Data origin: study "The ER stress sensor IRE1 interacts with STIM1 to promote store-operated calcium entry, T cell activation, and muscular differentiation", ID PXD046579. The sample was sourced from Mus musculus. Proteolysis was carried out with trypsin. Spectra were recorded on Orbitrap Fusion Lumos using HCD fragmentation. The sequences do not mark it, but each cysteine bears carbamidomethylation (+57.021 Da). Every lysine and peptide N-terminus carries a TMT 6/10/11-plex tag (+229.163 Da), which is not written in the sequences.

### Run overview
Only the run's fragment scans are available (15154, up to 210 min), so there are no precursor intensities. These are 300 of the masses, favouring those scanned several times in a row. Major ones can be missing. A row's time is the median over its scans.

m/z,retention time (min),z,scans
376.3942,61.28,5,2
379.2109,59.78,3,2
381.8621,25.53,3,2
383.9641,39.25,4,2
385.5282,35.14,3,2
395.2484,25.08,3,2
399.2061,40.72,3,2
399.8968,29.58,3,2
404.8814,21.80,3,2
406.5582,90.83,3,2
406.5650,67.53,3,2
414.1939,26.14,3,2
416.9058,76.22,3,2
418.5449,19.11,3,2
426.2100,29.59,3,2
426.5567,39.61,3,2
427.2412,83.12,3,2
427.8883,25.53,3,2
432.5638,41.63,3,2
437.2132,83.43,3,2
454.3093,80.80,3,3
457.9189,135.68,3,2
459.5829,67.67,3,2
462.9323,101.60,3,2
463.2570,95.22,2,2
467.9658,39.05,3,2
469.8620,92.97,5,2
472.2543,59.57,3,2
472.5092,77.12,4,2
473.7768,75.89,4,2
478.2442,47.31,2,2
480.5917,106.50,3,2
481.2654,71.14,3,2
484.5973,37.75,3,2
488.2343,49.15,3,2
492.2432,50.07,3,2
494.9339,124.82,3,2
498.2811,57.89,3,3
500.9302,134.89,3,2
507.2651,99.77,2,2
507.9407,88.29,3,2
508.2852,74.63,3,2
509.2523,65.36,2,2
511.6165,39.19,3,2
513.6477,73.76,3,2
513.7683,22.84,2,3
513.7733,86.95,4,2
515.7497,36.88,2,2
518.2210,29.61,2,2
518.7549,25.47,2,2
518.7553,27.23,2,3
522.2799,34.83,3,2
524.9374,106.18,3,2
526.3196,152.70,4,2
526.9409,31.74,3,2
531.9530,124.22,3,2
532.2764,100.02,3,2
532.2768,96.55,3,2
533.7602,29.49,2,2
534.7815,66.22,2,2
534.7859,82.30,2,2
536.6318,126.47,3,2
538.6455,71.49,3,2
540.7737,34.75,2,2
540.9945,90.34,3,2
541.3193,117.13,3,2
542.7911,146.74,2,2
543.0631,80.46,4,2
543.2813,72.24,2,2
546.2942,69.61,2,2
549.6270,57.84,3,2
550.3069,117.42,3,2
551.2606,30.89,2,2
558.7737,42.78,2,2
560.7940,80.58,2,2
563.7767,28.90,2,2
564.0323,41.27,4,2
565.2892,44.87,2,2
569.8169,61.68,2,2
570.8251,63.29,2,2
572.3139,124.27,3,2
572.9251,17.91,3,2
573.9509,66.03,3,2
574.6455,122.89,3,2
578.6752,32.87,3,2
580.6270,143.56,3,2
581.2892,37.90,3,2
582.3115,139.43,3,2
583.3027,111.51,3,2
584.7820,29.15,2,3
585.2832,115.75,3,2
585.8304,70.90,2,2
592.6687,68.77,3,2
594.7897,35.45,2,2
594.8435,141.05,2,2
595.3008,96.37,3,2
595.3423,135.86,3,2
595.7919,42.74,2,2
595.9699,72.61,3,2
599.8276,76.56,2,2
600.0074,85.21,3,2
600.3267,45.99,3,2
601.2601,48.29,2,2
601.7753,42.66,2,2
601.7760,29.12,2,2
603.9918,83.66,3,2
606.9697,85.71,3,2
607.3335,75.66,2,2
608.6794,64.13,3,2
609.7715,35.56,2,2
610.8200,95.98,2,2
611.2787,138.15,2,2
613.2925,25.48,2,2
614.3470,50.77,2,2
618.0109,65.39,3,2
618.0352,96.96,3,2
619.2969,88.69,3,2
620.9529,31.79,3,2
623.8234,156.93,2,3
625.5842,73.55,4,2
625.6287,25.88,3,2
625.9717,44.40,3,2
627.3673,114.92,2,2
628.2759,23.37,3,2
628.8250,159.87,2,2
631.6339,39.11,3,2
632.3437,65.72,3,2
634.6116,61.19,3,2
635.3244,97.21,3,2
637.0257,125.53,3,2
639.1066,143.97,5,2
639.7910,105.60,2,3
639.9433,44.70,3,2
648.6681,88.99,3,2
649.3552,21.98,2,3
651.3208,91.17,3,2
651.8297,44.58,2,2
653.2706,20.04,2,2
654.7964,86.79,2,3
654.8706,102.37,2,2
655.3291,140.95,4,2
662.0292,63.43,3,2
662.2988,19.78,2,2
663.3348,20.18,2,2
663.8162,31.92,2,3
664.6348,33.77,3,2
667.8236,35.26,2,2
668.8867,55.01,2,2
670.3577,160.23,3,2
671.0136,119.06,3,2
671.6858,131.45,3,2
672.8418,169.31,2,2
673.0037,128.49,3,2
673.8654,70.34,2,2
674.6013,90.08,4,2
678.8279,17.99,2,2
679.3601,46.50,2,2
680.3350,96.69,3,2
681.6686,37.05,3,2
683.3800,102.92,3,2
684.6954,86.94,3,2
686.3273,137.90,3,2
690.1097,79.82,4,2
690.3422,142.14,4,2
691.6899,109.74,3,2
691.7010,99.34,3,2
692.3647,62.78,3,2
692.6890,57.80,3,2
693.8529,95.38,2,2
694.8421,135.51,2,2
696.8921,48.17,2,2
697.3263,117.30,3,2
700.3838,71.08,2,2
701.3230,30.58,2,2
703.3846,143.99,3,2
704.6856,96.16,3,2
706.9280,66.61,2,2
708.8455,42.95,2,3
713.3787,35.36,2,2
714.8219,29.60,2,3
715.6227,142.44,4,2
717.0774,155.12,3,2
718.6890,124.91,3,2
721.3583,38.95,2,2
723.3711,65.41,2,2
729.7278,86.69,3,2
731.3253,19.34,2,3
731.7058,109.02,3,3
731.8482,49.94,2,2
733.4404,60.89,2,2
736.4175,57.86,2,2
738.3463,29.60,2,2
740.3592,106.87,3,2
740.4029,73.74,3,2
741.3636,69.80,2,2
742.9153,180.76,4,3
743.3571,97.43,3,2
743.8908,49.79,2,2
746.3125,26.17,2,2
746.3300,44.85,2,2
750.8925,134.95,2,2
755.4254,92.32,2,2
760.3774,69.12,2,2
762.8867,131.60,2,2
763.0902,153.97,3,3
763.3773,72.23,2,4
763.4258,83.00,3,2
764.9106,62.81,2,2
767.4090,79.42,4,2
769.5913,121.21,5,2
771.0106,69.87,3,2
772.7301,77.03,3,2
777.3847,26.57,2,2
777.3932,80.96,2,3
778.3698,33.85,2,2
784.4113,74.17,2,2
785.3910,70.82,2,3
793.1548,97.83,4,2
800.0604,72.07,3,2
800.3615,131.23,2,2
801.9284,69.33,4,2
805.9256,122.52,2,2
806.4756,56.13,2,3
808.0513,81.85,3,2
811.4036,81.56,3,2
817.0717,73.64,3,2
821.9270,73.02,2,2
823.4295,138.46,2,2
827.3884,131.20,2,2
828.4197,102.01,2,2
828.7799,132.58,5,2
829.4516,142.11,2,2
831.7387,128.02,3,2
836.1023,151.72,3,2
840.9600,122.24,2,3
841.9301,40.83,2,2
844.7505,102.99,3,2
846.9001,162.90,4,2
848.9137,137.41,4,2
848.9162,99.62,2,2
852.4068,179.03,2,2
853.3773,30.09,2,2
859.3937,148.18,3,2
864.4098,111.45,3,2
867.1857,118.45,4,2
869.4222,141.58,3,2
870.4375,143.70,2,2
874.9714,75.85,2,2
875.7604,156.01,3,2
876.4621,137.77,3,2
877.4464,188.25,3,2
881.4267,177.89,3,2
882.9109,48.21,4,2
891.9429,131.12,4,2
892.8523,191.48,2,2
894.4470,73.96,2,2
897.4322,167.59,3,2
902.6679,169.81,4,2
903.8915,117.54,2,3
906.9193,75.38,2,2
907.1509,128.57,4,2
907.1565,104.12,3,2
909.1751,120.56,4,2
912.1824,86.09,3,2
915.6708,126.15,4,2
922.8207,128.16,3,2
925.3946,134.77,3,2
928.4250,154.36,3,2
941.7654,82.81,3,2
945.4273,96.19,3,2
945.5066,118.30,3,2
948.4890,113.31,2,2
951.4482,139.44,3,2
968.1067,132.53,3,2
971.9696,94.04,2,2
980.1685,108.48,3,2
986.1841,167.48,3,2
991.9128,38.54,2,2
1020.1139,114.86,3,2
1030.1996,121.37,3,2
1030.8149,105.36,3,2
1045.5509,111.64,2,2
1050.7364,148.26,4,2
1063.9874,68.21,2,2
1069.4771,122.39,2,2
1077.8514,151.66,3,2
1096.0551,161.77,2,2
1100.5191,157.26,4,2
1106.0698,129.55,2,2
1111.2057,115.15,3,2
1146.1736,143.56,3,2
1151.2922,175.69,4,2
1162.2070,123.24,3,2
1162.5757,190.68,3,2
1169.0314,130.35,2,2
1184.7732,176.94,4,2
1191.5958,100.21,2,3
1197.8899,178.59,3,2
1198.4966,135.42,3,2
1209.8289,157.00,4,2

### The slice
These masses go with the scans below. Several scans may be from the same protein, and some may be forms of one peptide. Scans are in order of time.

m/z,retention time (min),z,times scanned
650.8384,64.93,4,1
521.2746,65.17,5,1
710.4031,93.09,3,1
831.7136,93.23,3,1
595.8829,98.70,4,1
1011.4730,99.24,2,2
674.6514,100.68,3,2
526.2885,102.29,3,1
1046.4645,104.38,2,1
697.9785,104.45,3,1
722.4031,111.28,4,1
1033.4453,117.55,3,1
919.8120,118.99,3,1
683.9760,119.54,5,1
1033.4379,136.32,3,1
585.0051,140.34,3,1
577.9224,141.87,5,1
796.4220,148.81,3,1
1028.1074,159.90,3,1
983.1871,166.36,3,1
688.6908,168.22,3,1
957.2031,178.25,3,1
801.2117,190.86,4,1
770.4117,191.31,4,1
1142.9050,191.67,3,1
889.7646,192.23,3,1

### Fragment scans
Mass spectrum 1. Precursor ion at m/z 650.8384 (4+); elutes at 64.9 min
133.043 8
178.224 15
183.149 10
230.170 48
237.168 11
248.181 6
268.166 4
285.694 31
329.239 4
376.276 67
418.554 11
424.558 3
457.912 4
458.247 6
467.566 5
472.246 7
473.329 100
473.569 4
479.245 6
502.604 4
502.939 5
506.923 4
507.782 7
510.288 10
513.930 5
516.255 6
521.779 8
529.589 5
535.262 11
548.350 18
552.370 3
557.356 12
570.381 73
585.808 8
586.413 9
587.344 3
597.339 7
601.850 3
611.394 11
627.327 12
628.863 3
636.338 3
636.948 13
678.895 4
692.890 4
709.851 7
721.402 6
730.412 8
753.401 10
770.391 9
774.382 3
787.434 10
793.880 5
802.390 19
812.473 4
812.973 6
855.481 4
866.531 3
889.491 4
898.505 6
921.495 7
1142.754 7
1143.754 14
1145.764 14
Call: RRS[+79.9663]PHVQTM[+15.9949]QGPLGCPPK
Assignment confidence: 99%
From: Plectin (Plec, Q9QXS1)
Explained peaks: imm. C(cam) at 133.043, intact tag at 230.170, y2 2+ at 237.168, GPL internal at 268.166, y3 2+ at 285.694, y1 at 376.276, b8 3+ at 424.558, b5 2+ at 472.246, y2 at 473.329, b9 3+ at 473.569, b10 3+ at 516.255, b6 2+ at 521.779, b11 3+ at 535.262, y3-H2O at 552.370, y3 at 570.381, b7 2+ at 585.808, b8-H3PO4 2+ at 587.344, b3-H3PO4 at 611.394, b8-H2O 2+ at 627.327, b8 2+ at 636.338, b9 2+ at 709.851, y4 at 730.412, b11-H3PO4 2+ at 753.401, y5 at 787.434, b11-NH3 2+ at 793.880, b11 2+ at 802.390

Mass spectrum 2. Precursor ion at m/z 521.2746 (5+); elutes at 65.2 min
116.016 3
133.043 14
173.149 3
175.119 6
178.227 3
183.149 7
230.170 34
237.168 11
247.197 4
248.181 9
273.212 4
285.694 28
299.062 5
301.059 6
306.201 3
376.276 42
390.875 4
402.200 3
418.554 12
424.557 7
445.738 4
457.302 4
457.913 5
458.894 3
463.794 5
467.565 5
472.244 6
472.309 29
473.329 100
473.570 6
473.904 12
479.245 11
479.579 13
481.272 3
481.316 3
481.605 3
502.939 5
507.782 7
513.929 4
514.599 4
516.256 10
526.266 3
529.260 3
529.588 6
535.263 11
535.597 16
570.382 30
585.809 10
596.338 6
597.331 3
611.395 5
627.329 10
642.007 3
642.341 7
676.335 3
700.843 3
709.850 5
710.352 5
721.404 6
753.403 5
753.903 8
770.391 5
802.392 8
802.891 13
Call: RRS[+79.9663]PHVQTM[+15.9949]QGPLGCPPK selected as M+2
Assignment confidence: 99%
From: Plectin (Plec, Q9QXS1)
Explained peaks: imm. C(cam) at 133.043, intact tag at 230.170, y2 2+ at 237.168, y3 2+ at 285.694, b3-H3PO4 2+ at 306.201, y1 at 376.276, b7 3+ at 390.875, b8 3+ at 424.557, b5 2+ at 472.244, y2 at 473.329, b9 3+ at 473.570, b9 3+ M+1 at 473.904, b10 3+ at 516.256, b11 3+ at 535.263, b11 3+ M+1 at 535.597, y3 at 570.382, b7 2+ at 585.809, b3-H3PO4 at 611.395, b8-H2O 2+ at 627.329, b9-H2O 2+ at 700.843, b9 2+ at 709.850, b9 2+ M+1 at 710.352, b11-H3PO4 2+ at 753.403, b11-H3PO4 2+ M+1 at 753.903, b11 2+ at 802.392, b11 2+ M+1 at 802.891

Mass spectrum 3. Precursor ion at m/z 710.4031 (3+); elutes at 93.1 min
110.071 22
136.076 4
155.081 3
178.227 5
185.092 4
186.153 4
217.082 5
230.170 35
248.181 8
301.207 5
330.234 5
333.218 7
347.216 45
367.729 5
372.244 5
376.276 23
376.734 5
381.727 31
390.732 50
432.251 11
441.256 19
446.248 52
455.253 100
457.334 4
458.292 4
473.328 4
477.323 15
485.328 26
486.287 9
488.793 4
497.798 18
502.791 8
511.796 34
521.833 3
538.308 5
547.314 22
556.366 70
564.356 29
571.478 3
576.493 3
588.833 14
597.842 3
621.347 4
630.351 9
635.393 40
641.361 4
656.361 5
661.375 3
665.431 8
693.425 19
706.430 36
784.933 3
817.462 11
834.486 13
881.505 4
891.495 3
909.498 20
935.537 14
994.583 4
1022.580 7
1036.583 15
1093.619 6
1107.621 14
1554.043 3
Call: AALAHSEIATTQAASTK
Assignment confidence: 99%
From: Plectin (Plec, Q9QXS1)
Explained peaks: imm. H at 110.071, SE internal at 217.082, intact tag at 230.170, b1 at 301.207, b5 2+ at 347.216, b2 at 372.244, y1 at 376.276, b6-H2O 2+ at 381.727, b6 2+ at 390.732, b7-H2O 2+ at 446.248, b7 2+ at 455.253, a3 at 457.334, y2 at 477.323, b3 at 485.328, b8-H2O 2+ at 502.791, b8 2+ at 511.796, b9-H2O 2+ at 538.308, b9 2+ at 547.314, b4 at 556.366, y3 at 564.356, b10-H2O 2+ at 588.833, b10 2+ at 597.842, y4 at 635.393, a5 at 665.431, b5 at 693.425, y5 at 706.430, y6-NH3 at 817.462, y6 at 834.486, a7 at 881.505, b7-H2O at 891.495, b7 at 909.498, y7 at 935.537, a8 at 994.583, b8 at 1022.580, y8 at 1036.583, b9 at 1093.619, y9 at 1107.621

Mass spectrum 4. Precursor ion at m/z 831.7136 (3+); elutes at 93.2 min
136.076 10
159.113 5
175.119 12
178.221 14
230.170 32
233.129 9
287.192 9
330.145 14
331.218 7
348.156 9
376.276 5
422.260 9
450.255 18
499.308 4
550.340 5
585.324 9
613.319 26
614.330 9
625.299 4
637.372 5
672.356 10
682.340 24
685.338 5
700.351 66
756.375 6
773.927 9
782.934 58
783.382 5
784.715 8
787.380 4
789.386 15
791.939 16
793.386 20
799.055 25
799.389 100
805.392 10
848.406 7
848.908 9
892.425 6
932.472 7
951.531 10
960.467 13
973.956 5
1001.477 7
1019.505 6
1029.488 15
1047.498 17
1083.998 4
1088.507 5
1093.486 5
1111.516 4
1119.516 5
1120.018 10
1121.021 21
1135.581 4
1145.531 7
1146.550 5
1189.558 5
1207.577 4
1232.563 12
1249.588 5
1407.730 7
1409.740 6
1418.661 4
Call: GYYSPYSVSGSGSTAGS[+79.9663]RTGSR
Assignment confidence: 20%
Also possible: GYYSPYSVSGSGSTAGSRTGS[+79.9663]R, 15%; GYYSPYSVSGSGSTAGSRT[+79.9663]GSR, 10%; GYYSPYSVSGSGS[+79.9663]TAGSRTGSR, 10%
From: Plectin (Plec, Q9QXS1), if the peptide is right
Explained peaks, taking the likeliest candidate: imm. Y at 136.076, y1 at 175.119, intact tag at 230.170, b1 at 287.192, YSP-H2O internal at 330.145, YSP internal at 348.156, a2 at 422.260, b2 at 450.255, a3 at 585.324, b3 at 613.319, y14-H3PO4 2+ at 625.299, a4 at 672.356, b4-H2O at 682.340, b4 at 700.351, precursor-H3PO4 3+ at 799.055, y18-H3PO4 2+ at 848.406, y18-H3PO4 2+ M+1 at 848.908, a6 at 932.472, b6 at 960.467, a7 at 1019.505, b7-H2O at 1029.488, b7 at 1047.498, y14-H3PO4 at 1249.588

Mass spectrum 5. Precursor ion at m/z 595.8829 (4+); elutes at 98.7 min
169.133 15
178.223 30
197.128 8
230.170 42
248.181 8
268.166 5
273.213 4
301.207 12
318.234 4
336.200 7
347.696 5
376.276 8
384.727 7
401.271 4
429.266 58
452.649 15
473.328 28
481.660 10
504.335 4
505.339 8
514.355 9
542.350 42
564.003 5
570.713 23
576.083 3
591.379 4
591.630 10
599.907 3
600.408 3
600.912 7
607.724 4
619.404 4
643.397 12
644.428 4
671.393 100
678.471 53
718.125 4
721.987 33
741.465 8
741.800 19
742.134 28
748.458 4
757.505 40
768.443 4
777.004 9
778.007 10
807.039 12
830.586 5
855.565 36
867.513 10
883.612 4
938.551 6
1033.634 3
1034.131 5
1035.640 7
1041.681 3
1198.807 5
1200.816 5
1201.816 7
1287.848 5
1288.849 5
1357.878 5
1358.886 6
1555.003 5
Call: AQLEPVASPAKKPK
Assignment confidence: 99%
From: Plectin (Plec, Q9QXS1)
Explained peaks: PV-CO internal at 169.133, PV internal at 197.128, intact tag at 230.170, PVA internal at 268.166, a1 at 273.213, b1 at 301.207, y1 at 376.276, a2 at 401.271, b2 at 429.266, y6 3+ at 452.649, y2 at 473.328, y7 3+ at 481.660, y8 3+ at 505.339, a3 at 514.355, b3 at 542.350, y10 3+ at 570.713, precursor-H2O 4+ at 591.379, precursor-NH3 4+ at 591.630, a4 at 643.397, b4 at 671.393, y6 2+ at 678.471, y7 2+ at 721.987, y8 2+ at 757.505, b5 at 768.443, y9 2+ at 807.039, y3 at 830.586, y10 2+ at 855.565, b6 at 867.513, PAKK internal at 883.612, b7 at 938.551

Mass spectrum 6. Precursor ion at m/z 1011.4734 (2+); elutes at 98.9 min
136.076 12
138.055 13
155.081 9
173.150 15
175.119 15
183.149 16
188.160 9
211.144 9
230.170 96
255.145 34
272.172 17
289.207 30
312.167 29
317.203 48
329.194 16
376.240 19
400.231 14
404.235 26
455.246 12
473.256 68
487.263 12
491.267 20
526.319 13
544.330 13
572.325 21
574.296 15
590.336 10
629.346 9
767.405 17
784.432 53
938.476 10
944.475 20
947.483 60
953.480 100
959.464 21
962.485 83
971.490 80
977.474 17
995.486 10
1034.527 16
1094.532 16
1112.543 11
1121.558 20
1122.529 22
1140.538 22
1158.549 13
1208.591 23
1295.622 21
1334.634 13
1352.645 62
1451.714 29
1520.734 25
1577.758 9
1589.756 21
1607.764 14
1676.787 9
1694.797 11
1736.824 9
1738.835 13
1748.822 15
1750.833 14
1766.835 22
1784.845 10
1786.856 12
Call: SSS[+79.9663]VGSSSSYPISSAGPR
Assignment confidence: 85%
Also possible: SSSVGS[+79.9663]SSSYPISSAGPR, 15%
From: Plectin (Plec, Q9QXS1)
Explained peaks, taking the likeliest candidate: imm. Y at 136.076, GP internal at 155.081, y1 at 175.119, PI-CO internal at 183.149, PI internal at 211.144, intact tag at 230.170, y2-NH3 at 255.145, y2 at 272.172, a1 at 289.207, y3-NH3 at 312.167, b1 at 317.203, y3 at 329.194, a2 at 376.240, y4 at 400.231, b2 at 404.235, b3-H3PO4 at 473.256, y5 at 487.263, b4-H3PO4 at 572.325, y6 at 574.296, b5-H3PO4 at 629.346, y8-NH3 at 767.405, y8 at 784.432, precursor-H3PO4 2+ at 962.485, b9-H3PO4 at 977.474, y10 at 1034.527, y11 at 1121.558, b10-H3PO4 at 1140.538, y12 at 1208.591, y13 at 1295.622, y14-H2O at 1334.634, y14 at 1352.645, y15 at 1451.714, y16-H3PO4 at 1520.734, y17-H3PO4 at 1607.764

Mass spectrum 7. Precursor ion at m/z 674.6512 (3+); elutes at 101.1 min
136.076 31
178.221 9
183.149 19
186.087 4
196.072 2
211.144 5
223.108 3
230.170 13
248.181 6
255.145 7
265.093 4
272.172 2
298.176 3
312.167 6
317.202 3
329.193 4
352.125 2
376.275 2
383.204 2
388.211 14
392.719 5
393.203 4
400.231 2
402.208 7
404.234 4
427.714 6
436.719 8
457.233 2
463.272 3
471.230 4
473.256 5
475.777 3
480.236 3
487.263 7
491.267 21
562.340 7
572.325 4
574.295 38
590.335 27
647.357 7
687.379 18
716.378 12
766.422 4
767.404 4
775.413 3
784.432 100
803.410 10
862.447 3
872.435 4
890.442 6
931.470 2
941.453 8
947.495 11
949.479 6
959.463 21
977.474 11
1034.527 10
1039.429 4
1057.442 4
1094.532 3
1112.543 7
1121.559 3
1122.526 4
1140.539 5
Same neutral mass as scan 6, in a different charge state, but 2 min later. A modification may sit on another residue here, which would move the fragments between the two sites. Recurring here: that scan's y2, y3, y4, y5, y6, y8, y10 and y11.
Call: SSSVGS[+79.9663]SSSYPISSAGPR
Assignment confidence: 75%
Also possible: SSSVGSS[+79.9663]SSYPISSAGPR, 20%
From: Plectin (Plec, Q9QXS1)
Explained peaks, taking the likeliest candidate: imm. Y at 136.076, PI-CO internal at 183.149, PI internal at 211.144, intact tag at 230.170, y2-NH3 at 255.145, y2 at 272.172, PIS internal at 298.176, y3-NH3 at 312.167, b1 at 317.202, y3 at 329.193, y4-NH3 at 383.204, y8 2+ at 392.719, y4 at 400.231, b2 at 404.234, a3 at 463.272, b3-H2O at 473.256, y5 at 487.263, b3 at 491.267, a4 at 562.340, b4-H2O at 572.325, y6 at 574.295, b4 at 590.335, b5 at 647.357, y7 at 687.379, b6-H3PO4 at 716.378, y8-H2O at 766.422, y8-NH3 at 767.404, y8 at 784.432, b7-H3PO4 at 803.410, b8-H3PO4 at 890.442, y9 at 947.495, b9-H3PO4 at 977.474, y10 at 1034.527, b9-H2O at 1057.442, y11 at 1121.559, b10-H3PO4 at 1140.539

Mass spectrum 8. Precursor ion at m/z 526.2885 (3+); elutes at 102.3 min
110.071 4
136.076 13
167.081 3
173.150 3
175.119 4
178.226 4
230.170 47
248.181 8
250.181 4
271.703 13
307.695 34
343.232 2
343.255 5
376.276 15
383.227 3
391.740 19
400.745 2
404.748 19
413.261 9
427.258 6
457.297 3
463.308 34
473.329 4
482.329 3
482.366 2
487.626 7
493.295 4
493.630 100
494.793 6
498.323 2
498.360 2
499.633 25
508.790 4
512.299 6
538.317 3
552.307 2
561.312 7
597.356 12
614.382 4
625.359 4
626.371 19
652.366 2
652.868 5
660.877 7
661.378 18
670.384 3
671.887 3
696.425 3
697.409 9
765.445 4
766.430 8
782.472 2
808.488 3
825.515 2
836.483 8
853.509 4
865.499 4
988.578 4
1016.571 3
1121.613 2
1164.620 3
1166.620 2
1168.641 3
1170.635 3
Call: LRDVS[+79.9663]AYSK
Assignment confidence: 99%
From: Plectin (Plec, Q9QXS1)
Explained peaks: imm. Y at 136.076, intact tag at 230.170, b2 2+ at 250.181, b3 2+ at 307.695, b1 at 343.255, y1 at 376.276, b5-H3PO4 2+ at 391.740, b6-H3PO4 2+ at 427.258, y2 at 463.308, b2-NH3 at 482.329, precursor-H3PO4 3+ at 493.630, b7-H3PO4 2+ at 508.790, b8-H3PO4 2+ at 552.307, b3-NH3 at 597.356, b3 at 614.382, y3 at 626.371, b4-NH3 at 696.425, y4 at 697.409, y5-H3PO4 at 766.430, b5-H3PO4 at 782.472, b6-H3PO4 at 853.509, y6-H3PO4 at 865.499, b7-H3PO4 at 1016.571

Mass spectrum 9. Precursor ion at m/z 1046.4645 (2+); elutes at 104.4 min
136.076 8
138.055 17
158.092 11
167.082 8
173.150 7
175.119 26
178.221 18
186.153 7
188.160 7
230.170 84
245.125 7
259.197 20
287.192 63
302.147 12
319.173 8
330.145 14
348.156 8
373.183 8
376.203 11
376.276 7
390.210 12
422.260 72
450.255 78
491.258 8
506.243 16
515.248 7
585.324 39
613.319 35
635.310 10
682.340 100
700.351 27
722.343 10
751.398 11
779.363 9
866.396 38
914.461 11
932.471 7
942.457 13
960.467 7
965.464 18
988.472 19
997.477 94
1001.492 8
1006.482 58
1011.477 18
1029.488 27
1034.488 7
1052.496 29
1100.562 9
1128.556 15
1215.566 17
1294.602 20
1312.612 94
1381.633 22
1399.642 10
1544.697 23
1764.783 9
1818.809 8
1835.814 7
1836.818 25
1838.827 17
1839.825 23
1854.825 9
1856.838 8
Call: GYYS[+79.9663]PYSVSGSGSTAGSR
Assignment confidence: 90%
Also possible: GYYSPYS[+79.9663]VSGSGSTAGSR, 5%
From: Plectin (Plec, Q9QXS1)
Explained peaks, taking the likeliest candidate: imm. Y at 136.076, y1-NH3 at 158.092, y1 at 175.119, intact tag at 230.170, y2-NH3 at 245.125, a1 at 259.197, b1 at 287.192, y3-NH3 at 302.147, y3 at 319.173, PYS-H2O internal at 330.145, PYS internal at 348.156, y4-NH3 at 373.183, y4 at 390.210, a2 at 422.260, b2 at 450.255, y5 at 491.258, a3 at 585.324, b3 at 613.319, y7 at 635.310, b4-H3PO4 at 682.340, y8 at 722.343, y9 at 779.363, y10 at 866.396, b6-H3PO4 at 942.457, y11 at 965.464, precursor-H3PO4 2+ at 997.477, b7-H3PO4 at 1029.488, y12-H2O at 1034.488, y12 at 1052.496, b8-H3PO4 at 1128.556, y13 at 1215.566, y14-H2O at 1294.602, y14 at 1312.612, y15-H3PO4 at 1381.633, y16-H3PO4 at 1544.697

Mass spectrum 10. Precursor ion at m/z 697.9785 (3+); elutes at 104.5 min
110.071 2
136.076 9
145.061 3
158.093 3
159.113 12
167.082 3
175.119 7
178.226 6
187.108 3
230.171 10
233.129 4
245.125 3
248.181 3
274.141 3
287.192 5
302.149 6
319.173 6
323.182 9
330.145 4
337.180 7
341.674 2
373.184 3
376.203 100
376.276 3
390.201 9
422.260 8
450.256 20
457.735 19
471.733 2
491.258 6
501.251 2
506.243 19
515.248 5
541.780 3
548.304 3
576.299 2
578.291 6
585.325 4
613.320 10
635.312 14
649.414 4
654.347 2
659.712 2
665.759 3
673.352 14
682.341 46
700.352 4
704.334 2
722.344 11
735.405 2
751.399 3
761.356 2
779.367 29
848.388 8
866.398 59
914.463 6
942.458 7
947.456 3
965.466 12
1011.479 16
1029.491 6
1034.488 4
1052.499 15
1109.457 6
Same neutral mass as scan 9, in a different charge state and at about the same time. Recurring here: that scan's y3, y5, y7, y8, y9, y10, y11 and y12.
Call: GYYS[+79.9663]PYSVSGSGSTAGSR
Assignment confidence: 99%
From: Plectin (Plec, Q9QXS1)
Explained peaks: imm. Y at 136.076, SG internal at 145.061, y1-NH3 at 158.093, SV-CO internal at 159.113, y1 at 175.119, SV internal at 187.108, intact tag at 230.171, y2-NH3 at 245.125, SVS internal at 274.141, b1 at 287.192, y3-NH3 at 302.149, y3 at 319.173, y4-NH3 at 373.184, a2 at 422.260, b2 at 450.256, y5 at 491.258, y6 at 578.291, a3 at 585.325, b3 at 613.320, y7 at 635.312, b4-H3PO4 at 682.341, y8-H2O at 704.334, y8 at 722.344, y9-H2O at 761.356, y9 at 779.367, y10-H2O at 848.388, y10 at 866.398, b6-H3PO4 at 942.458, y11-H2O at 947.456, y11 at 965.466, b7-H3PO4 at 1029.491, y12-H2O at 1034.488, y12 at 1052.499, b7-H2O at 1109.457

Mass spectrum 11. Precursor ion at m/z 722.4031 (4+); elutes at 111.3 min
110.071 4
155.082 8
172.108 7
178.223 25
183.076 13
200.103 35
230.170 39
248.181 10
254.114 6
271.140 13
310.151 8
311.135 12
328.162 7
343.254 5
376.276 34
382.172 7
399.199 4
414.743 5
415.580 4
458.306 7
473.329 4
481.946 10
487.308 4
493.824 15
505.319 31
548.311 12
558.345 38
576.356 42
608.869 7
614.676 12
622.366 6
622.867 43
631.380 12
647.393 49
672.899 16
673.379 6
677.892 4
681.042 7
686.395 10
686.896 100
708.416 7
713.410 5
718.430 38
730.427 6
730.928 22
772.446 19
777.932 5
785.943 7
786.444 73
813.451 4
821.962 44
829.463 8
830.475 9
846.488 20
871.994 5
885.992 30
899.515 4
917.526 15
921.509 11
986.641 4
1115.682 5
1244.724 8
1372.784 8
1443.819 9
Call: LKQSAEEQAQAQAQAQAAAEK
Assignment confidence: 99%
From: Plectin (Plec, Q9QXS1)
Explained peaks: QA-CO internal at 172.108, QA internal at 200.103, intact tag at 230.170, AQA internal at 271.140, QAQ internal at 328.162, b1 at 343.254, y1 at 376.276, QAQA internal at 399.199, y6-H2O 2+ at 414.743, b4 2+ at 458.306, y2-H2O at 487.308, b5 2+ at 493.824, y2 at 505.319, b6 2+ at 558.345, y3 at 576.356, b7 2+ at 622.867, y4 at 647.393, b8-H2O 2+ at 677.892, b8 2+ at 686.896, b9-H2O 2+ at 713.410, y5 at 718.430, b10-NH3 2+ at 777.932, b10 2+ at 786.444, b11-NH3 2+ at 813.451, b11 2+ at 821.962, y6-NH3 at 829.463, y6 at 846.488, b12 2+ at 885.992, y7-H2O at 899.515, y7 at 917.526, b13 2+ at 921.509, b5 at 986.641, b6 at 1115.682, b7 at 1244.724, b8 at 1372.784, b9 at 1443.819

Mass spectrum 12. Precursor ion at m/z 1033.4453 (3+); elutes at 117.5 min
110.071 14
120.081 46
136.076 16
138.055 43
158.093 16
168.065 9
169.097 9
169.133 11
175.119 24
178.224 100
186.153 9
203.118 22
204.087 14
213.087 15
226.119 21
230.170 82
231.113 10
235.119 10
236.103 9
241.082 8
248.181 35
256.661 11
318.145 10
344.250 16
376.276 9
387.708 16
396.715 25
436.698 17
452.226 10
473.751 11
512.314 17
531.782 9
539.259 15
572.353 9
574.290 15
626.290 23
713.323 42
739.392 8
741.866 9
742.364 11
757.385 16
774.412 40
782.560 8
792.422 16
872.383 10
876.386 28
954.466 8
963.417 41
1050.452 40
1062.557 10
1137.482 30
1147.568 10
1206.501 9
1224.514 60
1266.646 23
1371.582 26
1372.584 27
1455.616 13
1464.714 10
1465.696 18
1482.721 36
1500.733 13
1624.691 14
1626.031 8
Call: RGS[+79.9663]FDATGSGFSM[+15.9949]TFSSSSYSSSGYGR
Assignment confidence: 90%
From: Plectin (Plec, Q9QXS1)
Explained peaks: imm. F at 120.081, imm. Y at 136.076, y1-NH3 at 158.093, y1 at 175.119, intact tag at 230.170, b3-H3PO4 2+ at 256.661, b5-H3PO4 2+ at 387.708, b5 2+ at 436.698, y4 at 452.226, b7-H3PO4 2+ at 473.751, b3-H3PO4 at 512.314, y5 at 539.259, b10-H3PO4 2+ at 574.290, y6 at 626.290, y7 at 713.323, b5-H3PO4 at 774.412, b5 at 872.383, y8 at 876.386, y9 at 963.417, y10 at 1050.452, y11 at 1137.482, b10-H3PO4 at 1147.568, y12-H2O at 1206.501, y12 at 1224.514, y13 at 1371.582, y13 M+1 at 1372.584, y14-NH3 at 1455.616

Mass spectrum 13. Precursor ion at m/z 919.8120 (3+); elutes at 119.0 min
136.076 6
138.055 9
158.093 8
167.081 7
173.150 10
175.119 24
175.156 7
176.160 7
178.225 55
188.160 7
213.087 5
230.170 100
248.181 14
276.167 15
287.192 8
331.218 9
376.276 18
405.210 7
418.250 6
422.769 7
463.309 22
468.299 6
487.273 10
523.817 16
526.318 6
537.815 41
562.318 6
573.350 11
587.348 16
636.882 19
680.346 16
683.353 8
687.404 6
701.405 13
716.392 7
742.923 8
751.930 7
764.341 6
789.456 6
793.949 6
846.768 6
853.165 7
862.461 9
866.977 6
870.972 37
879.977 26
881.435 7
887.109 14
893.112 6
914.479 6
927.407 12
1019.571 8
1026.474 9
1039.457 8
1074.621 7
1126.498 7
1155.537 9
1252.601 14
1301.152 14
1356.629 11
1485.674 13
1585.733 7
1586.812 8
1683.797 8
Call: GAEKTEVVETTQVYTEEETR
Assignment confidence: 99%
From: Plectin (Plec, Q9QXS1)
Explained peaks: imm. Y at 136.076, y1-NH3 at 158.093, y1 at 175.119, intact tag at 230.170, y2 at 276.167, b1 at 287.192, y3 at 405.210, b4 2+ at 422.769, b3 at 487.273, b6 2+ at 537.815, b7 2+ at 587.348, b8 2+ at 636.882, b9 2+ at 701.405, b10-H2O 2+ at 742.923, b10 2+ at 751.930, y6 at 764.341, y7 at 927.407, y8 at 1026.474, b6 at 1074.621, y11 at 1356.629, y12 at 1485.674, y14 at 1683.797

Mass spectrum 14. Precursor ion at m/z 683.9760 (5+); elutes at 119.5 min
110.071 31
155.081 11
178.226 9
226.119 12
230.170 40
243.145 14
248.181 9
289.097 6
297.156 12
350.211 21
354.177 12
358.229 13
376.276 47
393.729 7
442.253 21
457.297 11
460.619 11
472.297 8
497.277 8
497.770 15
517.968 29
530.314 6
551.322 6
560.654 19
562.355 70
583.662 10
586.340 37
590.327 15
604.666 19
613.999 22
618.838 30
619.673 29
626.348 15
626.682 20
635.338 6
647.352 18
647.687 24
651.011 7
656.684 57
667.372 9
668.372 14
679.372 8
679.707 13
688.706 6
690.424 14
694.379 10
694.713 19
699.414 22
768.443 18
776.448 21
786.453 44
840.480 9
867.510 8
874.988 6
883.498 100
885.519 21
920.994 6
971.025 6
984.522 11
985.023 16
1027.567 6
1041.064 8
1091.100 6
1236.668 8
Call: QVEVTVHKGDQCQLVGPAQPSHWK
Assignment confidence: 99%
From: Plectin (Plec, Q9QXS1)
Explained peaks: imm. H at 110.071, GP internal at 155.081, QP internal at 226.119, intact tag at 230.170, QC internal at 289.097, PAQ internal at 297.156, y3 2+ at 350.211, GPAQ internal at 354.177, b1 at 358.229, y1 at 376.276, y4 2+ at 393.729, y5 2+ at 442.253, b2 at 457.297, b8 3+ at 460.619, y6-H2O 2+ at 497.277, y6-NH3 2+ at 497.770, b10 3+ at 517.968, KGD internal at 530.314, b11 3+ at 560.654, y2 at 562.355, b3 at 586.340, y8 2+ at 590.327, b12 3+ at 613.999, y9 2+ at 618.838, b13 3+ at 656.684, HKGD internal at 667.372, y10 2+ at 668.372, b8 2+ at 690.424, b14 3+ at 694.379, b14 3+ M+1 at 694.713, y3 at 699.414, b5-H2O at 768.443, b10 2+ at 776.448, b5 at 786.453, b11 2+ at 840.480, b6-H2O at 867.510, y5 at 883.498, b6 at 885.519, b13 2+ at 984.522, b13 2+ M+1 at 985.023, b14 2+ at 1041.064, y9 at 1236.668

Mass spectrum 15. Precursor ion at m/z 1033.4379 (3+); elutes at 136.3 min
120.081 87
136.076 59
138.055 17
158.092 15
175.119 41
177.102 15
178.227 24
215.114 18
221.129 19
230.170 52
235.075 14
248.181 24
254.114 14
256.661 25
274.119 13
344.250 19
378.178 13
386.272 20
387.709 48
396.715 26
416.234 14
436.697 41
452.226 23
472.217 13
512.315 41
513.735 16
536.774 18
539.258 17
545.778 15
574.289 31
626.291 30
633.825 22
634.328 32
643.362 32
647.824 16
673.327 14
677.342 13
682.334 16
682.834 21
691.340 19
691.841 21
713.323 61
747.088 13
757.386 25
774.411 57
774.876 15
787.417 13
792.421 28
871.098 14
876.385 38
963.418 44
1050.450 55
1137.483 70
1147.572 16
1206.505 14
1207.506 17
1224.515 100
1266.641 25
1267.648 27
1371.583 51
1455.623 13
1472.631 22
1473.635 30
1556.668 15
The same precursor as scan 12, but 19 min later. Recurring here: scan 12's y6, y7, y8, y9, y10, y11, y12 and y13.
Call: RGS[+79.9663]FDATGSGFSM[+15.9949]TFSSSSYSSSGYGR
Assignment confidence: 99%
From: Plectin (Plec, Q9QXS1)
Explained peaks: imm. F at 120.081, imm. Y at 136.076, y1-NH3 at 158.092, y1 at 175.119, y2-NH3 at 215.114, intact tag at 230.170, SM[+15.9949] internal at 235.075, b3-H3PO4 2+ at 256.661, y3-NH3 at 378.178, b1 at 386.272, b5-H3PO4 2+ at 387.709, b5 2+ at 436.697, y4 at 452.226, b6 2+ at 472.217, b3-H3PO4 at 512.315, b7-H2O 2+ at 513.735, y5 at 539.258, b9-H3PO4 2+ at 545.778, b10-H3PO4 2+ at 574.289, y6 at 626.291, b11-H3PO4 2+ at 647.824, b12-H3PO4 2+ at 691.340, b12-H3PO4 2+ M+1 at 691.841, y7 at 713.323, b5-H3PO4 at 774.411, y8 at 876.385, y9 at 963.418, y10 at 1050.450, y11 at 1137.483, b10-H3PO4 at 1147.572, y12-H2O at 1206.505, y12-H2O M+1 at 1207.506, y12 at 1224.515, y13 at 1371.583, y14 at 1472.631, y14 M+1 at 1473.635

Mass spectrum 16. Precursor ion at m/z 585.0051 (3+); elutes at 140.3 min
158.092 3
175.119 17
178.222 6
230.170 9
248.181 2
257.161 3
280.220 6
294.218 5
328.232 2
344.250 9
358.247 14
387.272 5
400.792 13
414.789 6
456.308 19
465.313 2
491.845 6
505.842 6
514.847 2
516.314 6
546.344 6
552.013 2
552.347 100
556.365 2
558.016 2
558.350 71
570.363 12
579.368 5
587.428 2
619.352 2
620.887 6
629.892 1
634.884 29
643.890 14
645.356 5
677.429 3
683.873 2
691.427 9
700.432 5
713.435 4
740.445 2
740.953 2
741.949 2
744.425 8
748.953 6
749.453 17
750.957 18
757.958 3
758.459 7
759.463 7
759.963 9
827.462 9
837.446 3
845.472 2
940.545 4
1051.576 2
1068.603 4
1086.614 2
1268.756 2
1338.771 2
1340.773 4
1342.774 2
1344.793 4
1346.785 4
Call: KQIT[+79.9663]VEELVR
Assignment confidence: 99%
From: Plectin (Plec, Q9QXS1)
Explained peaks: y1-NH3 at 158.092, y1 at 175.119, intact tag at 230.170, y2-NH3 at 257.161, b1 2+ at 294.218, b2 2+ at 358.247, y3 at 387.272, b3 2+ at 414.789, b4-H3PO4 2+ at 456.308, b5-H3PO4 2+ at 505.842, y4 at 516.314, precursor-H3PO4 3+ at 552.347, b6-H3PO4 2+ at 570.363, b1 at 587.428, b6 2+ at 619.352, b7-H3PO4 2+ at 634.884, y5 at 645.356, b7 2+ at 683.873, b8-H3PO4 2+ at 691.427, b9-H3PO4 2+ at 740.953, y6 at 744.425, y7-H3PO4 at 827.462, y8-H3PO4 at 940.545, y9-H3PO4 at 1068.603, b7-H3PO4 at 1268.756

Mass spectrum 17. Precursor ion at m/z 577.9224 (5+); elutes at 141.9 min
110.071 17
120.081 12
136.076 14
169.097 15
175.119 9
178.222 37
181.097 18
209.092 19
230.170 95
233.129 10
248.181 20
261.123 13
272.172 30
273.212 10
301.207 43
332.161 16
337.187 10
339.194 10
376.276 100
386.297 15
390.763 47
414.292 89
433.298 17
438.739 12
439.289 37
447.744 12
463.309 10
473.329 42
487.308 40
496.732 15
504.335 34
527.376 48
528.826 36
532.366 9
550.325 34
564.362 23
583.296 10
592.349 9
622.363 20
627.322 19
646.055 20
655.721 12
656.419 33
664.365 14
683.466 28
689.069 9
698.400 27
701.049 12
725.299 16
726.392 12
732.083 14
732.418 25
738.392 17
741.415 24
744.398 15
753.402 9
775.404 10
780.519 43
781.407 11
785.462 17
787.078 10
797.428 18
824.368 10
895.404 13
Call: ALLEEIERHGEKVEECQK selected as M+1
Assignment confidence: 99%
From: Plectin (Plec, Q9QXS1)
Explained peaks: imm. H at 110.071, intact tag at 230.170, a1 at 273.212, b1 at 301.207, y1 at 376.276, a2 at 386.297, b2 at 414.292, y2-NH3 at 487.308, y2 at 504.335, b3 at 527.376, b8 2+ at 592.349, b4 at 656.419, y3 at 664.365, y4-H2O at 775.404, b5 at 785.462

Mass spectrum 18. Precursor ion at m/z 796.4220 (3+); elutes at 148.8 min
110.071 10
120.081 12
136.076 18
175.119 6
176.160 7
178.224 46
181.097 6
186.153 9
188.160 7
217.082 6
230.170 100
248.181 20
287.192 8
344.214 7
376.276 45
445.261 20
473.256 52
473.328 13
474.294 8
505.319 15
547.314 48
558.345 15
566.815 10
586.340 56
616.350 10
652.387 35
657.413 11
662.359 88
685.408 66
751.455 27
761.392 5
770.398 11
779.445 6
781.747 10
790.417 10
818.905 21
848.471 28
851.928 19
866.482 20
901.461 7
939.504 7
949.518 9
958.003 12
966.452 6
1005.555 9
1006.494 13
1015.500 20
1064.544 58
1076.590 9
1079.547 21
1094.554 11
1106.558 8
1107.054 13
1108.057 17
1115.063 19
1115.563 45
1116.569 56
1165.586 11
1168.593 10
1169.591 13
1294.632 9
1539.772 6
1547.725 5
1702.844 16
Call: GGELVYTDTEARDVFEK
Assignment confidence: 99%
From: Plectin (Plec, Q9QXS1)
Explained peaks: imm. F at 120.081, imm. Y at 136.076, TD internal at 217.082, intact tag at 230.170, b1 at 287.192, b2 at 344.214, y1 at 376.276, a3 at 445.261, b3 at 473.256, y2 at 505.319, y7 2+ at 547.314, a4 at 558.345, b4 at 586.340, y3 at 652.387, a5 at 657.413, y9 2+ at 662.359, b5 at 685.408, y4 at 751.455, b12 2+ at 761.392, y11 2+ at 770.398, precursor-H2O 3+ at 790.417, b13 2+ at 818.905, b6 at 848.471, y12 2+ at 851.928, y5 at 866.482, y13 2+ at 901.461, b7 at 949.518, y14 2+ at 958.003, y6-NH3 at 1005.555, b16 2+ at 1006.494, b8 at 1064.544, y7-NH3 at 1076.590, b9 at 1165.586, b10 at 1294.632, y11 at 1539.772, y12 at 1702.844

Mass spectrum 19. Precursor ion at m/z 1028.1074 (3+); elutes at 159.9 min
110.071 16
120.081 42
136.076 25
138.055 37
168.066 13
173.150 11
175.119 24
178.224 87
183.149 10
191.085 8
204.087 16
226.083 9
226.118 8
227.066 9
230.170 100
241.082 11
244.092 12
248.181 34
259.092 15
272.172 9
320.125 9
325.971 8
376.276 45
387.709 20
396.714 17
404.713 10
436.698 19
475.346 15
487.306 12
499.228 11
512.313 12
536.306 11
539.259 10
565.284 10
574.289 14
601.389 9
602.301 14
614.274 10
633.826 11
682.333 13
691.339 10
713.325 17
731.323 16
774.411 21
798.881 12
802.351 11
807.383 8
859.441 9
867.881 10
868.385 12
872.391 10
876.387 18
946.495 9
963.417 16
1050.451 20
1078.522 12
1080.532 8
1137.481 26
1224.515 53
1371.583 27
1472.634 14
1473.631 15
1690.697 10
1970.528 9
Relative to scan 15, this peptide measures about 15.99 Da lighter. The peaks in common include that scan's y7, y8, y9, y10, y11, y12, y13 and y14.
Call: RGS[+79.9663]FDATGSGFSMTFSSSSYSSSGYGR
Assignment confidence: 99%
From: Plectin (Plec, Q9QXS1)
Explained peaks: imm. F at 120.081, imm. Y at 136.076, y1 at 175.119, intact tag at 230.170, b5-H3PO4 2+ at 387.709, b5 2+ at 436.698, b3-H3PO4 at 512.313, y5 at 539.259, b10-H3PO4 2+ at 574.289, b10-H2O 2+ at 614.274, b12-H3PO4 2+ at 691.339, y7 at 713.325, b12-H2O 2+ at 731.323, b5-H3PO4 at 774.411, b14-H3PO4 2+ at 807.383, b5 at 872.391, y8 at 876.387, b7-H3PO4 at 946.495, y9 at 963.417, y10 at 1050.451, y11 at 1137.481, y12 at 1224.515, y13 at 1371.583, y14 at 1472.634, y14 M+1 at 1473.631, y16 at 1690.697

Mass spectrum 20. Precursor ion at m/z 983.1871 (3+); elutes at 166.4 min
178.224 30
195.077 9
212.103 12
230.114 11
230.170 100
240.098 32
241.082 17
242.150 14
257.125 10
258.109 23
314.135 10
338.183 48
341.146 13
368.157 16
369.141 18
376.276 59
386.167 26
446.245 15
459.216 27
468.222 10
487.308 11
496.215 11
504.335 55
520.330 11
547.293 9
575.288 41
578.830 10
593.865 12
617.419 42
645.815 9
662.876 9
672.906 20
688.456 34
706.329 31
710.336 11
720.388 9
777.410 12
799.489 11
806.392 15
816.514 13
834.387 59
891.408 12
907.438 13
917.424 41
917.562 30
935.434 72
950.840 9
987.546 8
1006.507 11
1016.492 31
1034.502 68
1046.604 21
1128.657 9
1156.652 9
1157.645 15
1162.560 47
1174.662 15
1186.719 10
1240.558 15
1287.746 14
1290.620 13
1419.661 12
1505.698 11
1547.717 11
Call: SEEMQTVQQEQILQETQALQK
Assignment confidence: 99%
From: Plectin (Plec, Q9QXS1)
Explained peaks: QT-H2O internal at 212.103, QT internal at 230.114, intact tag at 230.170, QE-H2O internal at 240.098, QI internal at 242.150, QQ internal at 257.125, QE internal at 258.109, QQE-H2O internal at 368.157, y1 at 376.276, QQE internal at 386.167, b2 at 446.245, y2-NH3 at 487.308, y2 at 504.335, a3 at 547.293, b3 at 575.288, y8-H2O 2+ at 578.830, y3 at 617.419, y4 at 688.456, b4 at 706.329, y5-NH3 at 799.489, a5 at 806.392, y5 at 816.514, b5 at 834.387, a6 at 907.438, b6-H2O at 917.424, y6 at 917.562, b6 at 935.434, a7 at 1006.507, b7-H2O at 1016.492, b7 at 1034.502, y7 at 1046.604, y8-H2O at 1156.652, y8-NH3 at 1157.645, b8 at 1162.560, y8 at 1174.662, y9 at 1287.746, b9 at 1290.620, b10 at 1419.661, b11 at 1547.717

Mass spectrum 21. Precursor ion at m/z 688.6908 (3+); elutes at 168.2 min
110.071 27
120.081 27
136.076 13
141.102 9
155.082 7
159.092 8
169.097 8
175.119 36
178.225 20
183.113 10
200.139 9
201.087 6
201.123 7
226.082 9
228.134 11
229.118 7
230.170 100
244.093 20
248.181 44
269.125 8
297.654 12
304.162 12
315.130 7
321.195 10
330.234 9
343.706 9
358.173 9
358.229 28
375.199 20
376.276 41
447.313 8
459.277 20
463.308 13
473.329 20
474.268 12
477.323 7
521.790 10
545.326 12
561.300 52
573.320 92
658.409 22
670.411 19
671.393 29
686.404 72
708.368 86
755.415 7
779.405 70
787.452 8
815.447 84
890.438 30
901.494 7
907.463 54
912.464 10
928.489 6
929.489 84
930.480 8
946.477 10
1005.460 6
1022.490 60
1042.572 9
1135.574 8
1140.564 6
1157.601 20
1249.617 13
Call: QTNLENLDQAFSVAER
Assignment confidence: 99%
From: Plectin (Plec, Q9QXS1)
Explained peaks: imm. F at 120.081, y1 at 175.119, NL-CO internal at 200.139, AE internal at 201.087, LD-CO internal at 201.123, EN-H2O internal at 226.082, NL internal at 228.134, LD internal at 229.118, intact tag at 230.170, EN internal at 244.093, y2 at 304.162, DQA internal at 315.130, a1 at 330.234, y3-NH3 at 358.173, b1 at 358.229, y3 at 375.199, b2 at 459.277, y4 at 474.268, a3 at 545.326, y5 at 561.300, b3 at 573.320, a4 at 658.409, b4 at 686.404, y6 at 708.368, y7 at 779.405, a5 at 787.452, b5 at 815.447, y8-NH3 at 890.438, a6 at 901.494, y8 at 907.463, b6-NH3 at 912.464, b6 at 929.489, y9-NH3 at 1005.460, y9 at 1022.490, b7 at 1042.572, y10 at 1135.574, b8-NH3 at 1140.564, b8 at 1157.601, y11 at 1249.617

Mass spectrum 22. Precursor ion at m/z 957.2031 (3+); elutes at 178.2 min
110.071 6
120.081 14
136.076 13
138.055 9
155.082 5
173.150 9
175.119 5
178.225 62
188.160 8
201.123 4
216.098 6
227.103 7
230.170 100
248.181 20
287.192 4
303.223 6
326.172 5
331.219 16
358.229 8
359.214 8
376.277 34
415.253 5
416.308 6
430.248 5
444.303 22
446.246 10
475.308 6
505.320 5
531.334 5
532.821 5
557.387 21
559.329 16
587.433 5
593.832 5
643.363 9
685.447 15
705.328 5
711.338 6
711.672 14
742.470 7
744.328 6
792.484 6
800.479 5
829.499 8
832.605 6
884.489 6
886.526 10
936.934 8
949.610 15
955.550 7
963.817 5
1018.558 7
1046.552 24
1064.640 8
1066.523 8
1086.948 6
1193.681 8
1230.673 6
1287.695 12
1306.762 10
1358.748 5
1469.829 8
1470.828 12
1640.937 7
Call: TLLQGSGCLAGIYLEDSKEK
Assignment confidence: 99%
From: Plectin (Plec, Q9QXS1)
Explained peaks: imm. Y at 136.076, intact tag at 230.170, a1 at 303.223, b1 at 331.219, y1 at 376.277, a2 at 416.308, b2 at 444.303, y4 2+ at 475.308, y2 at 505.320, y5 2+ at 532.821, b3 at 557.387, b4 at 685.447, b5 at 742.470, b6 at 829.499, b7 at 886.526, y4 at 949.610, a8 at 1018.558, b8 at 1046.552, y5 at 1064.640, y6 at 1193.681, b10 at 1230.673, b11 at 1287.695, y7 at 1306.762, y8 at 1469.829, y8 M+1 at 1470.828

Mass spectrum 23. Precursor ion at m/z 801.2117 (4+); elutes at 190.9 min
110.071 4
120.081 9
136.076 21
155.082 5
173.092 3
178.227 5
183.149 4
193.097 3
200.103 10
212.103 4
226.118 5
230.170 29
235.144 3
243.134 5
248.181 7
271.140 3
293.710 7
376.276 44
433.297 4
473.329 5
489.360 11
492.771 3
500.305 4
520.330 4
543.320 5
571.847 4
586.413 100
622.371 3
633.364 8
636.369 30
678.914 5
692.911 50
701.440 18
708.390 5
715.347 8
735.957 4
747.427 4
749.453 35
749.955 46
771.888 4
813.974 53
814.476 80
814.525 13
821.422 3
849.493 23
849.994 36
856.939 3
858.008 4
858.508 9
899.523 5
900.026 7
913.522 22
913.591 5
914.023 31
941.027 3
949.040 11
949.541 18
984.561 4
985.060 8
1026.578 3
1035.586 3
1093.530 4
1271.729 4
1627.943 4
Call: GIIRPGTAFELLEAQAATGYVIDPIK
Assignment confidence: 99%
From: Plectin (Plec, Q9QXS1)
Explained peaks: imm. F at 120.081, imm. Y at 136.076, PG internal at 155.082, TA internal at 173.092, AQ internal at 200.103, intact tag at 230.170, EL internal at 243.134, AQA internal at 271.140, y3 2+ at 293.710, y1 at 376.276, y2 at 489.360, b9 2+ at 571.847, y3 at 586.413, b10 2+ at 636.369, b11 2+ at 692.911, y4 at 701.440, b12 2+ at 749.453, b12 2+ M+1 at 749.955, b13 2+ at 813.974, b13 2+ M+1 at 814.476, y5 at 814.525, b14 2+ at 849.493, b14 2+ M+1 at 849.994, b15 2+ at 913.522, y6 at 913.591, b15 2+ M+1 at 914.023, b16 2+ at 949.040, b16 2+ M+1 at 949.541, b17 2+ at 984.561, b17 2+ M+1 at 985.060, b18-NH3 2+ at 1026.578, b10 at 1271.729

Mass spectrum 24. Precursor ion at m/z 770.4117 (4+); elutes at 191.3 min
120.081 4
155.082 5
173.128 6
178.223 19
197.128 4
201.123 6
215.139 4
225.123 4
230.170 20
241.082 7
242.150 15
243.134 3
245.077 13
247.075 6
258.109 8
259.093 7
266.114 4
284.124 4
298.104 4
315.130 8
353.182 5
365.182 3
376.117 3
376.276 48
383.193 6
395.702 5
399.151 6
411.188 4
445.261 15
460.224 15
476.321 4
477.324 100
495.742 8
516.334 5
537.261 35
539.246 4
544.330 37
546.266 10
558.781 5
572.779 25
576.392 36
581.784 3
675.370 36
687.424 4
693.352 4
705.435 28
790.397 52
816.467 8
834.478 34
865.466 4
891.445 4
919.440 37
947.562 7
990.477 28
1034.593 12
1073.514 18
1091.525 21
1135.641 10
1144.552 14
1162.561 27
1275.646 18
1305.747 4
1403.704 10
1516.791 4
Call: SQVMDEATALQLQEGLTSIEEVTK
Assignment confidence: 99%
From: Plectin (Plec, Q9QXS1)
Explained peaks: SI-CO internal at 173.128, LT-H2O internal at 197.128, SI internal at 201.123, LT internal at 215.139, IE-H2O internal at 225.123, intact tag at 230.170, EE-H2O internal at 241.082, LQ internal at 242.150, IE internal at 243.134, DE internal at 245.077, MD internal at 247.075, QE internal at 258.109, EE internal at 259.093, QEG internal at 315.130, MDE internal at 376.117, y1 at 376.276, b2 at 445.261, y2 at 477.324, a3 at 516.334, b3 at 544.330, y3 at 576.392, b4 at 675.370, y4-H2O at 687.424, y4 at 705.435, b5 at 790.397, y5-H2O at 816.467, y5 at 834.478, a6 at 891.445, b6 at 919.440, y6 at 947.562, b7 at 990.477, y7 at 1034.593, b8-H2O at 1073.514, b8 at 1091.525, y8 at 1135.641, b9-H2O at 1144.552, b9 at 1162.561, b10 at 1275.646, y10 at 1305.747, b11 at 1403.704, b12 at 1516.791

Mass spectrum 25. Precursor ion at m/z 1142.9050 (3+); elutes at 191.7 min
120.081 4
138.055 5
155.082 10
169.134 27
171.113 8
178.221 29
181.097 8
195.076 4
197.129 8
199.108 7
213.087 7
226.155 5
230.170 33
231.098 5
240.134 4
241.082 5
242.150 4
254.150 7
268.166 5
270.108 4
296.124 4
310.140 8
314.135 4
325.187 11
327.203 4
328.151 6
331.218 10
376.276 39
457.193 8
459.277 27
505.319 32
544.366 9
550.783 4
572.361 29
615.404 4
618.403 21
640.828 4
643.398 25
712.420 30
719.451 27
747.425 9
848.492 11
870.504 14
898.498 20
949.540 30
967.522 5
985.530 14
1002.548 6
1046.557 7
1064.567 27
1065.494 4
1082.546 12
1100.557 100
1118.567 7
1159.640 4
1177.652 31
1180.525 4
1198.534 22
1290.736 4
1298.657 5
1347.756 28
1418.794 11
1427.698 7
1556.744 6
Call: TQLAS[+79.9663]WSDPTEETGPVAGILDTETLEK
Assignment confidence: 95%
From: Plectin (Plec, Q9QXS1)
Explained peaks: GP internal at 155.082, PV-CO internal at 169.134, VA internal at 171.113, PT-H2O internal at 181.097, PV internal at 197.129, PT internal at 199.108, DP internal at 213.087, intact tag at 230.170, TE internal at 231.098, QL internal at 242.150, GPV internal at 254.150, PVA internal at 268.166, DPT-H2O internal at 296.124, PTE-H2O internal at 310.140, DPT internal at 314.135, GPVA internal at 325.187, PTE internal at 328.151, b1 at 331.218, y1 at 376.276, PTEE internal at 457.193, b2 at 459.277, y2 at 505.319, a3 at 544.366, b3 at 572.361, a4 at 615.404, y3 at 618.403, b4 at 643.398, b5-H3PO4 at 712.420, y4 at 719.451, y5 at 848.492, b6-H3PO4 at 898.498, y6 at 949.540, b7-H3PO4 at 985.530, y7-H2O at 1046.557, y7 at 1064.567, b7-H2O at 1065.494, b8-H3PO4 at 1100.557, y8-H2O at 1159.640, y8 at 1177.652, b8-H2O at 1180.525, b8 at 1198.534, y9 at 1290.736, b10-H3PO4 at 1298.657, y10 at 1347.756, y11 at 1418.794, b11-H3PO4 at 1427.698, b12-H3PO4 at 1556.744

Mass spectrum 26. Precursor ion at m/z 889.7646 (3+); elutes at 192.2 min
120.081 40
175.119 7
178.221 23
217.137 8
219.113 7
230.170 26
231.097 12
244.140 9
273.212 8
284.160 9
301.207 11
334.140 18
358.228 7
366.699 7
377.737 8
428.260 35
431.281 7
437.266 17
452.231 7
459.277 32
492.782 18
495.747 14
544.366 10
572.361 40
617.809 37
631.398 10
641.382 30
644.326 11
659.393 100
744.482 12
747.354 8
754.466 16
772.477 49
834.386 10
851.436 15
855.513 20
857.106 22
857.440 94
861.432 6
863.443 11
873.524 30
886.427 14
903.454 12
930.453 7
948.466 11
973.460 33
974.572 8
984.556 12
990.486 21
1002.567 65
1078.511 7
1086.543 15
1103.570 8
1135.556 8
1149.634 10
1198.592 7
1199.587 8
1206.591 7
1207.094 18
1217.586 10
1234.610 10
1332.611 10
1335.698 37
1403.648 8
Call: AGTLSITEFADMLSGNAGGFRS[+79.9663]R
Assignment confidence: 99%
From: Plectin (Plec, Q9QXS1)
Explained peaks: imm. F at 120.081, y1 at 175.119, FA internal at 219.113, intact tag at 230.170, TE internal at 231.097, y2-H3PO4 at 244.140, a1 at 273.212, b1 at 301.207, FAD internal at 334.140, b2 at 358.228, y7-H3PO4 2+ at 366.699, a3 at 431.281, y9-H3PO4 2+ at 452.231, b3 at 459.277, y10-H3PO4 2+ at 495.747, a4 at 544.366, b4 at 572.361, y12-H3PO4 2+ at 617.809, a5 at 631.398, b5-H2O at 641.382, b5 at 659.393, a6 at 744.482, b6-H2O at 754.466, b6 at 772.477, b7-H2O at 855.513, precursor-H3PO4 3+ at 857.106, b7 at 873.524, y9-H3PO4 at 903.454, a8 at 974.572, b8-H2O at 984.556, y10-H3PO4 at 990.486, b8 at 1002.567, y11-H3PO4 at 1103.570, b9 at 1149.634, y12-H3PO4 at 1234.610, b11 at 1335.698

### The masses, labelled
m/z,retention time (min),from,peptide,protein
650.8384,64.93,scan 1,RRS[+79.9663]PHVQTM[+15.9949]QGPLGCPPK,Plec
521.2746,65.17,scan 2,RRS[+79.9663]PHVQTM[+15.9949]QGPLGCPPK selected as M+2,Plec
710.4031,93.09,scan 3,AALAHSEIATTQAASTK,Plec
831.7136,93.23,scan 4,GYYSPYSVSGSGSTAGS[+79.9663]RTGSR (only a guess),"Plec, if the peptide is right"
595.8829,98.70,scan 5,AQLEPVASPAKKPK,Plec
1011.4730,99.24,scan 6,SSS[+79.9663]VGSSSSYPISSAGPR (site uncertain),Plec
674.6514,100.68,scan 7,SSSVGS[+79.9663]SSSYPISSAGPR (site uncertain),Plec
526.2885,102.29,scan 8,LRDVS[+79.9663]AYSK,Plec
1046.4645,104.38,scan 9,GYYS[+79.9663]PYSVSGSGSTAGSR (site uncertain),Plec
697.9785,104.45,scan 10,GYYS[+79.9663]PYSVSGSGSTAGSR,Plec
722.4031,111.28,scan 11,LKQSAEEQAQAQAQAQAAAEK,Plec
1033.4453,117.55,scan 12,RGS[+79.9663]FDATGSGFSM[+15.9949]TFSSSSYSSSGYGR,Plec
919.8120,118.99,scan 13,GAEKTEVVETTQVYTEEETR,Plec
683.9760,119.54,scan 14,QVEVTVHKGDQCQLVGPAQPSHWK,Plec
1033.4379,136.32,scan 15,RGS[+79.9663]FDATGSGFSM[+15.9949]TFSSSSYSSSGYGR,Plec
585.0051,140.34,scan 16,KQIT[+79.9663]VEELVR,Plec
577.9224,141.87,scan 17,ALLEEIERHGEKVEECQK selected as M+1,Plec
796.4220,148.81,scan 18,GGELVYTDTEARDVFEK,Plec
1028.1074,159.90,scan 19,RGS[+79.9663]FDATGSGFSMTFSSSSYSSSGYGR,Plec
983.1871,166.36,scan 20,SEEMQTVQQEQILQETQALQK,Plec
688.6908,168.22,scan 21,QTNLENLDQAFSVAER,Plec
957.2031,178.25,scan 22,TLLQGSGCLAGIYLEDSKEK,Plec
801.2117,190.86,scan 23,GIIRPGTAFELLEAQAATGYVIDPIK,Plec
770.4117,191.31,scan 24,SQVMDEATALQLQEGLTSIEEVTK,Plec
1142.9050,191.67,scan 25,TQLAS[+79.9663]WSDPTEETGPVAGILDTETLEK,Plec
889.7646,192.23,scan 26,AGTLSITEFADMLSGNAGGFRS[+79.9663]R,Plec

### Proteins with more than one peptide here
- Scans 1, 2, 3, 5, 6, 7, 8, 9, 10, 11, 12, 13, 14, 15, 16, 17, 18, 19, 20, 21, 22, 23, 24, 25 and 26: 20 peptides of Plectin (Plec, Q9QXS1). These scans cover residues 112-129, 361-376, 962-985, 1398-1415, 1436-1449, 2262-2282, 2618-2638, 2752-2768, 3035-3051, 3493-3512, 3689-3708, 4034-4067, 4100-4125, 4368-4435, 4569-4577, 4617-4634 and 4647-4673 of its 4691 residues. Scan 4 may belong here too.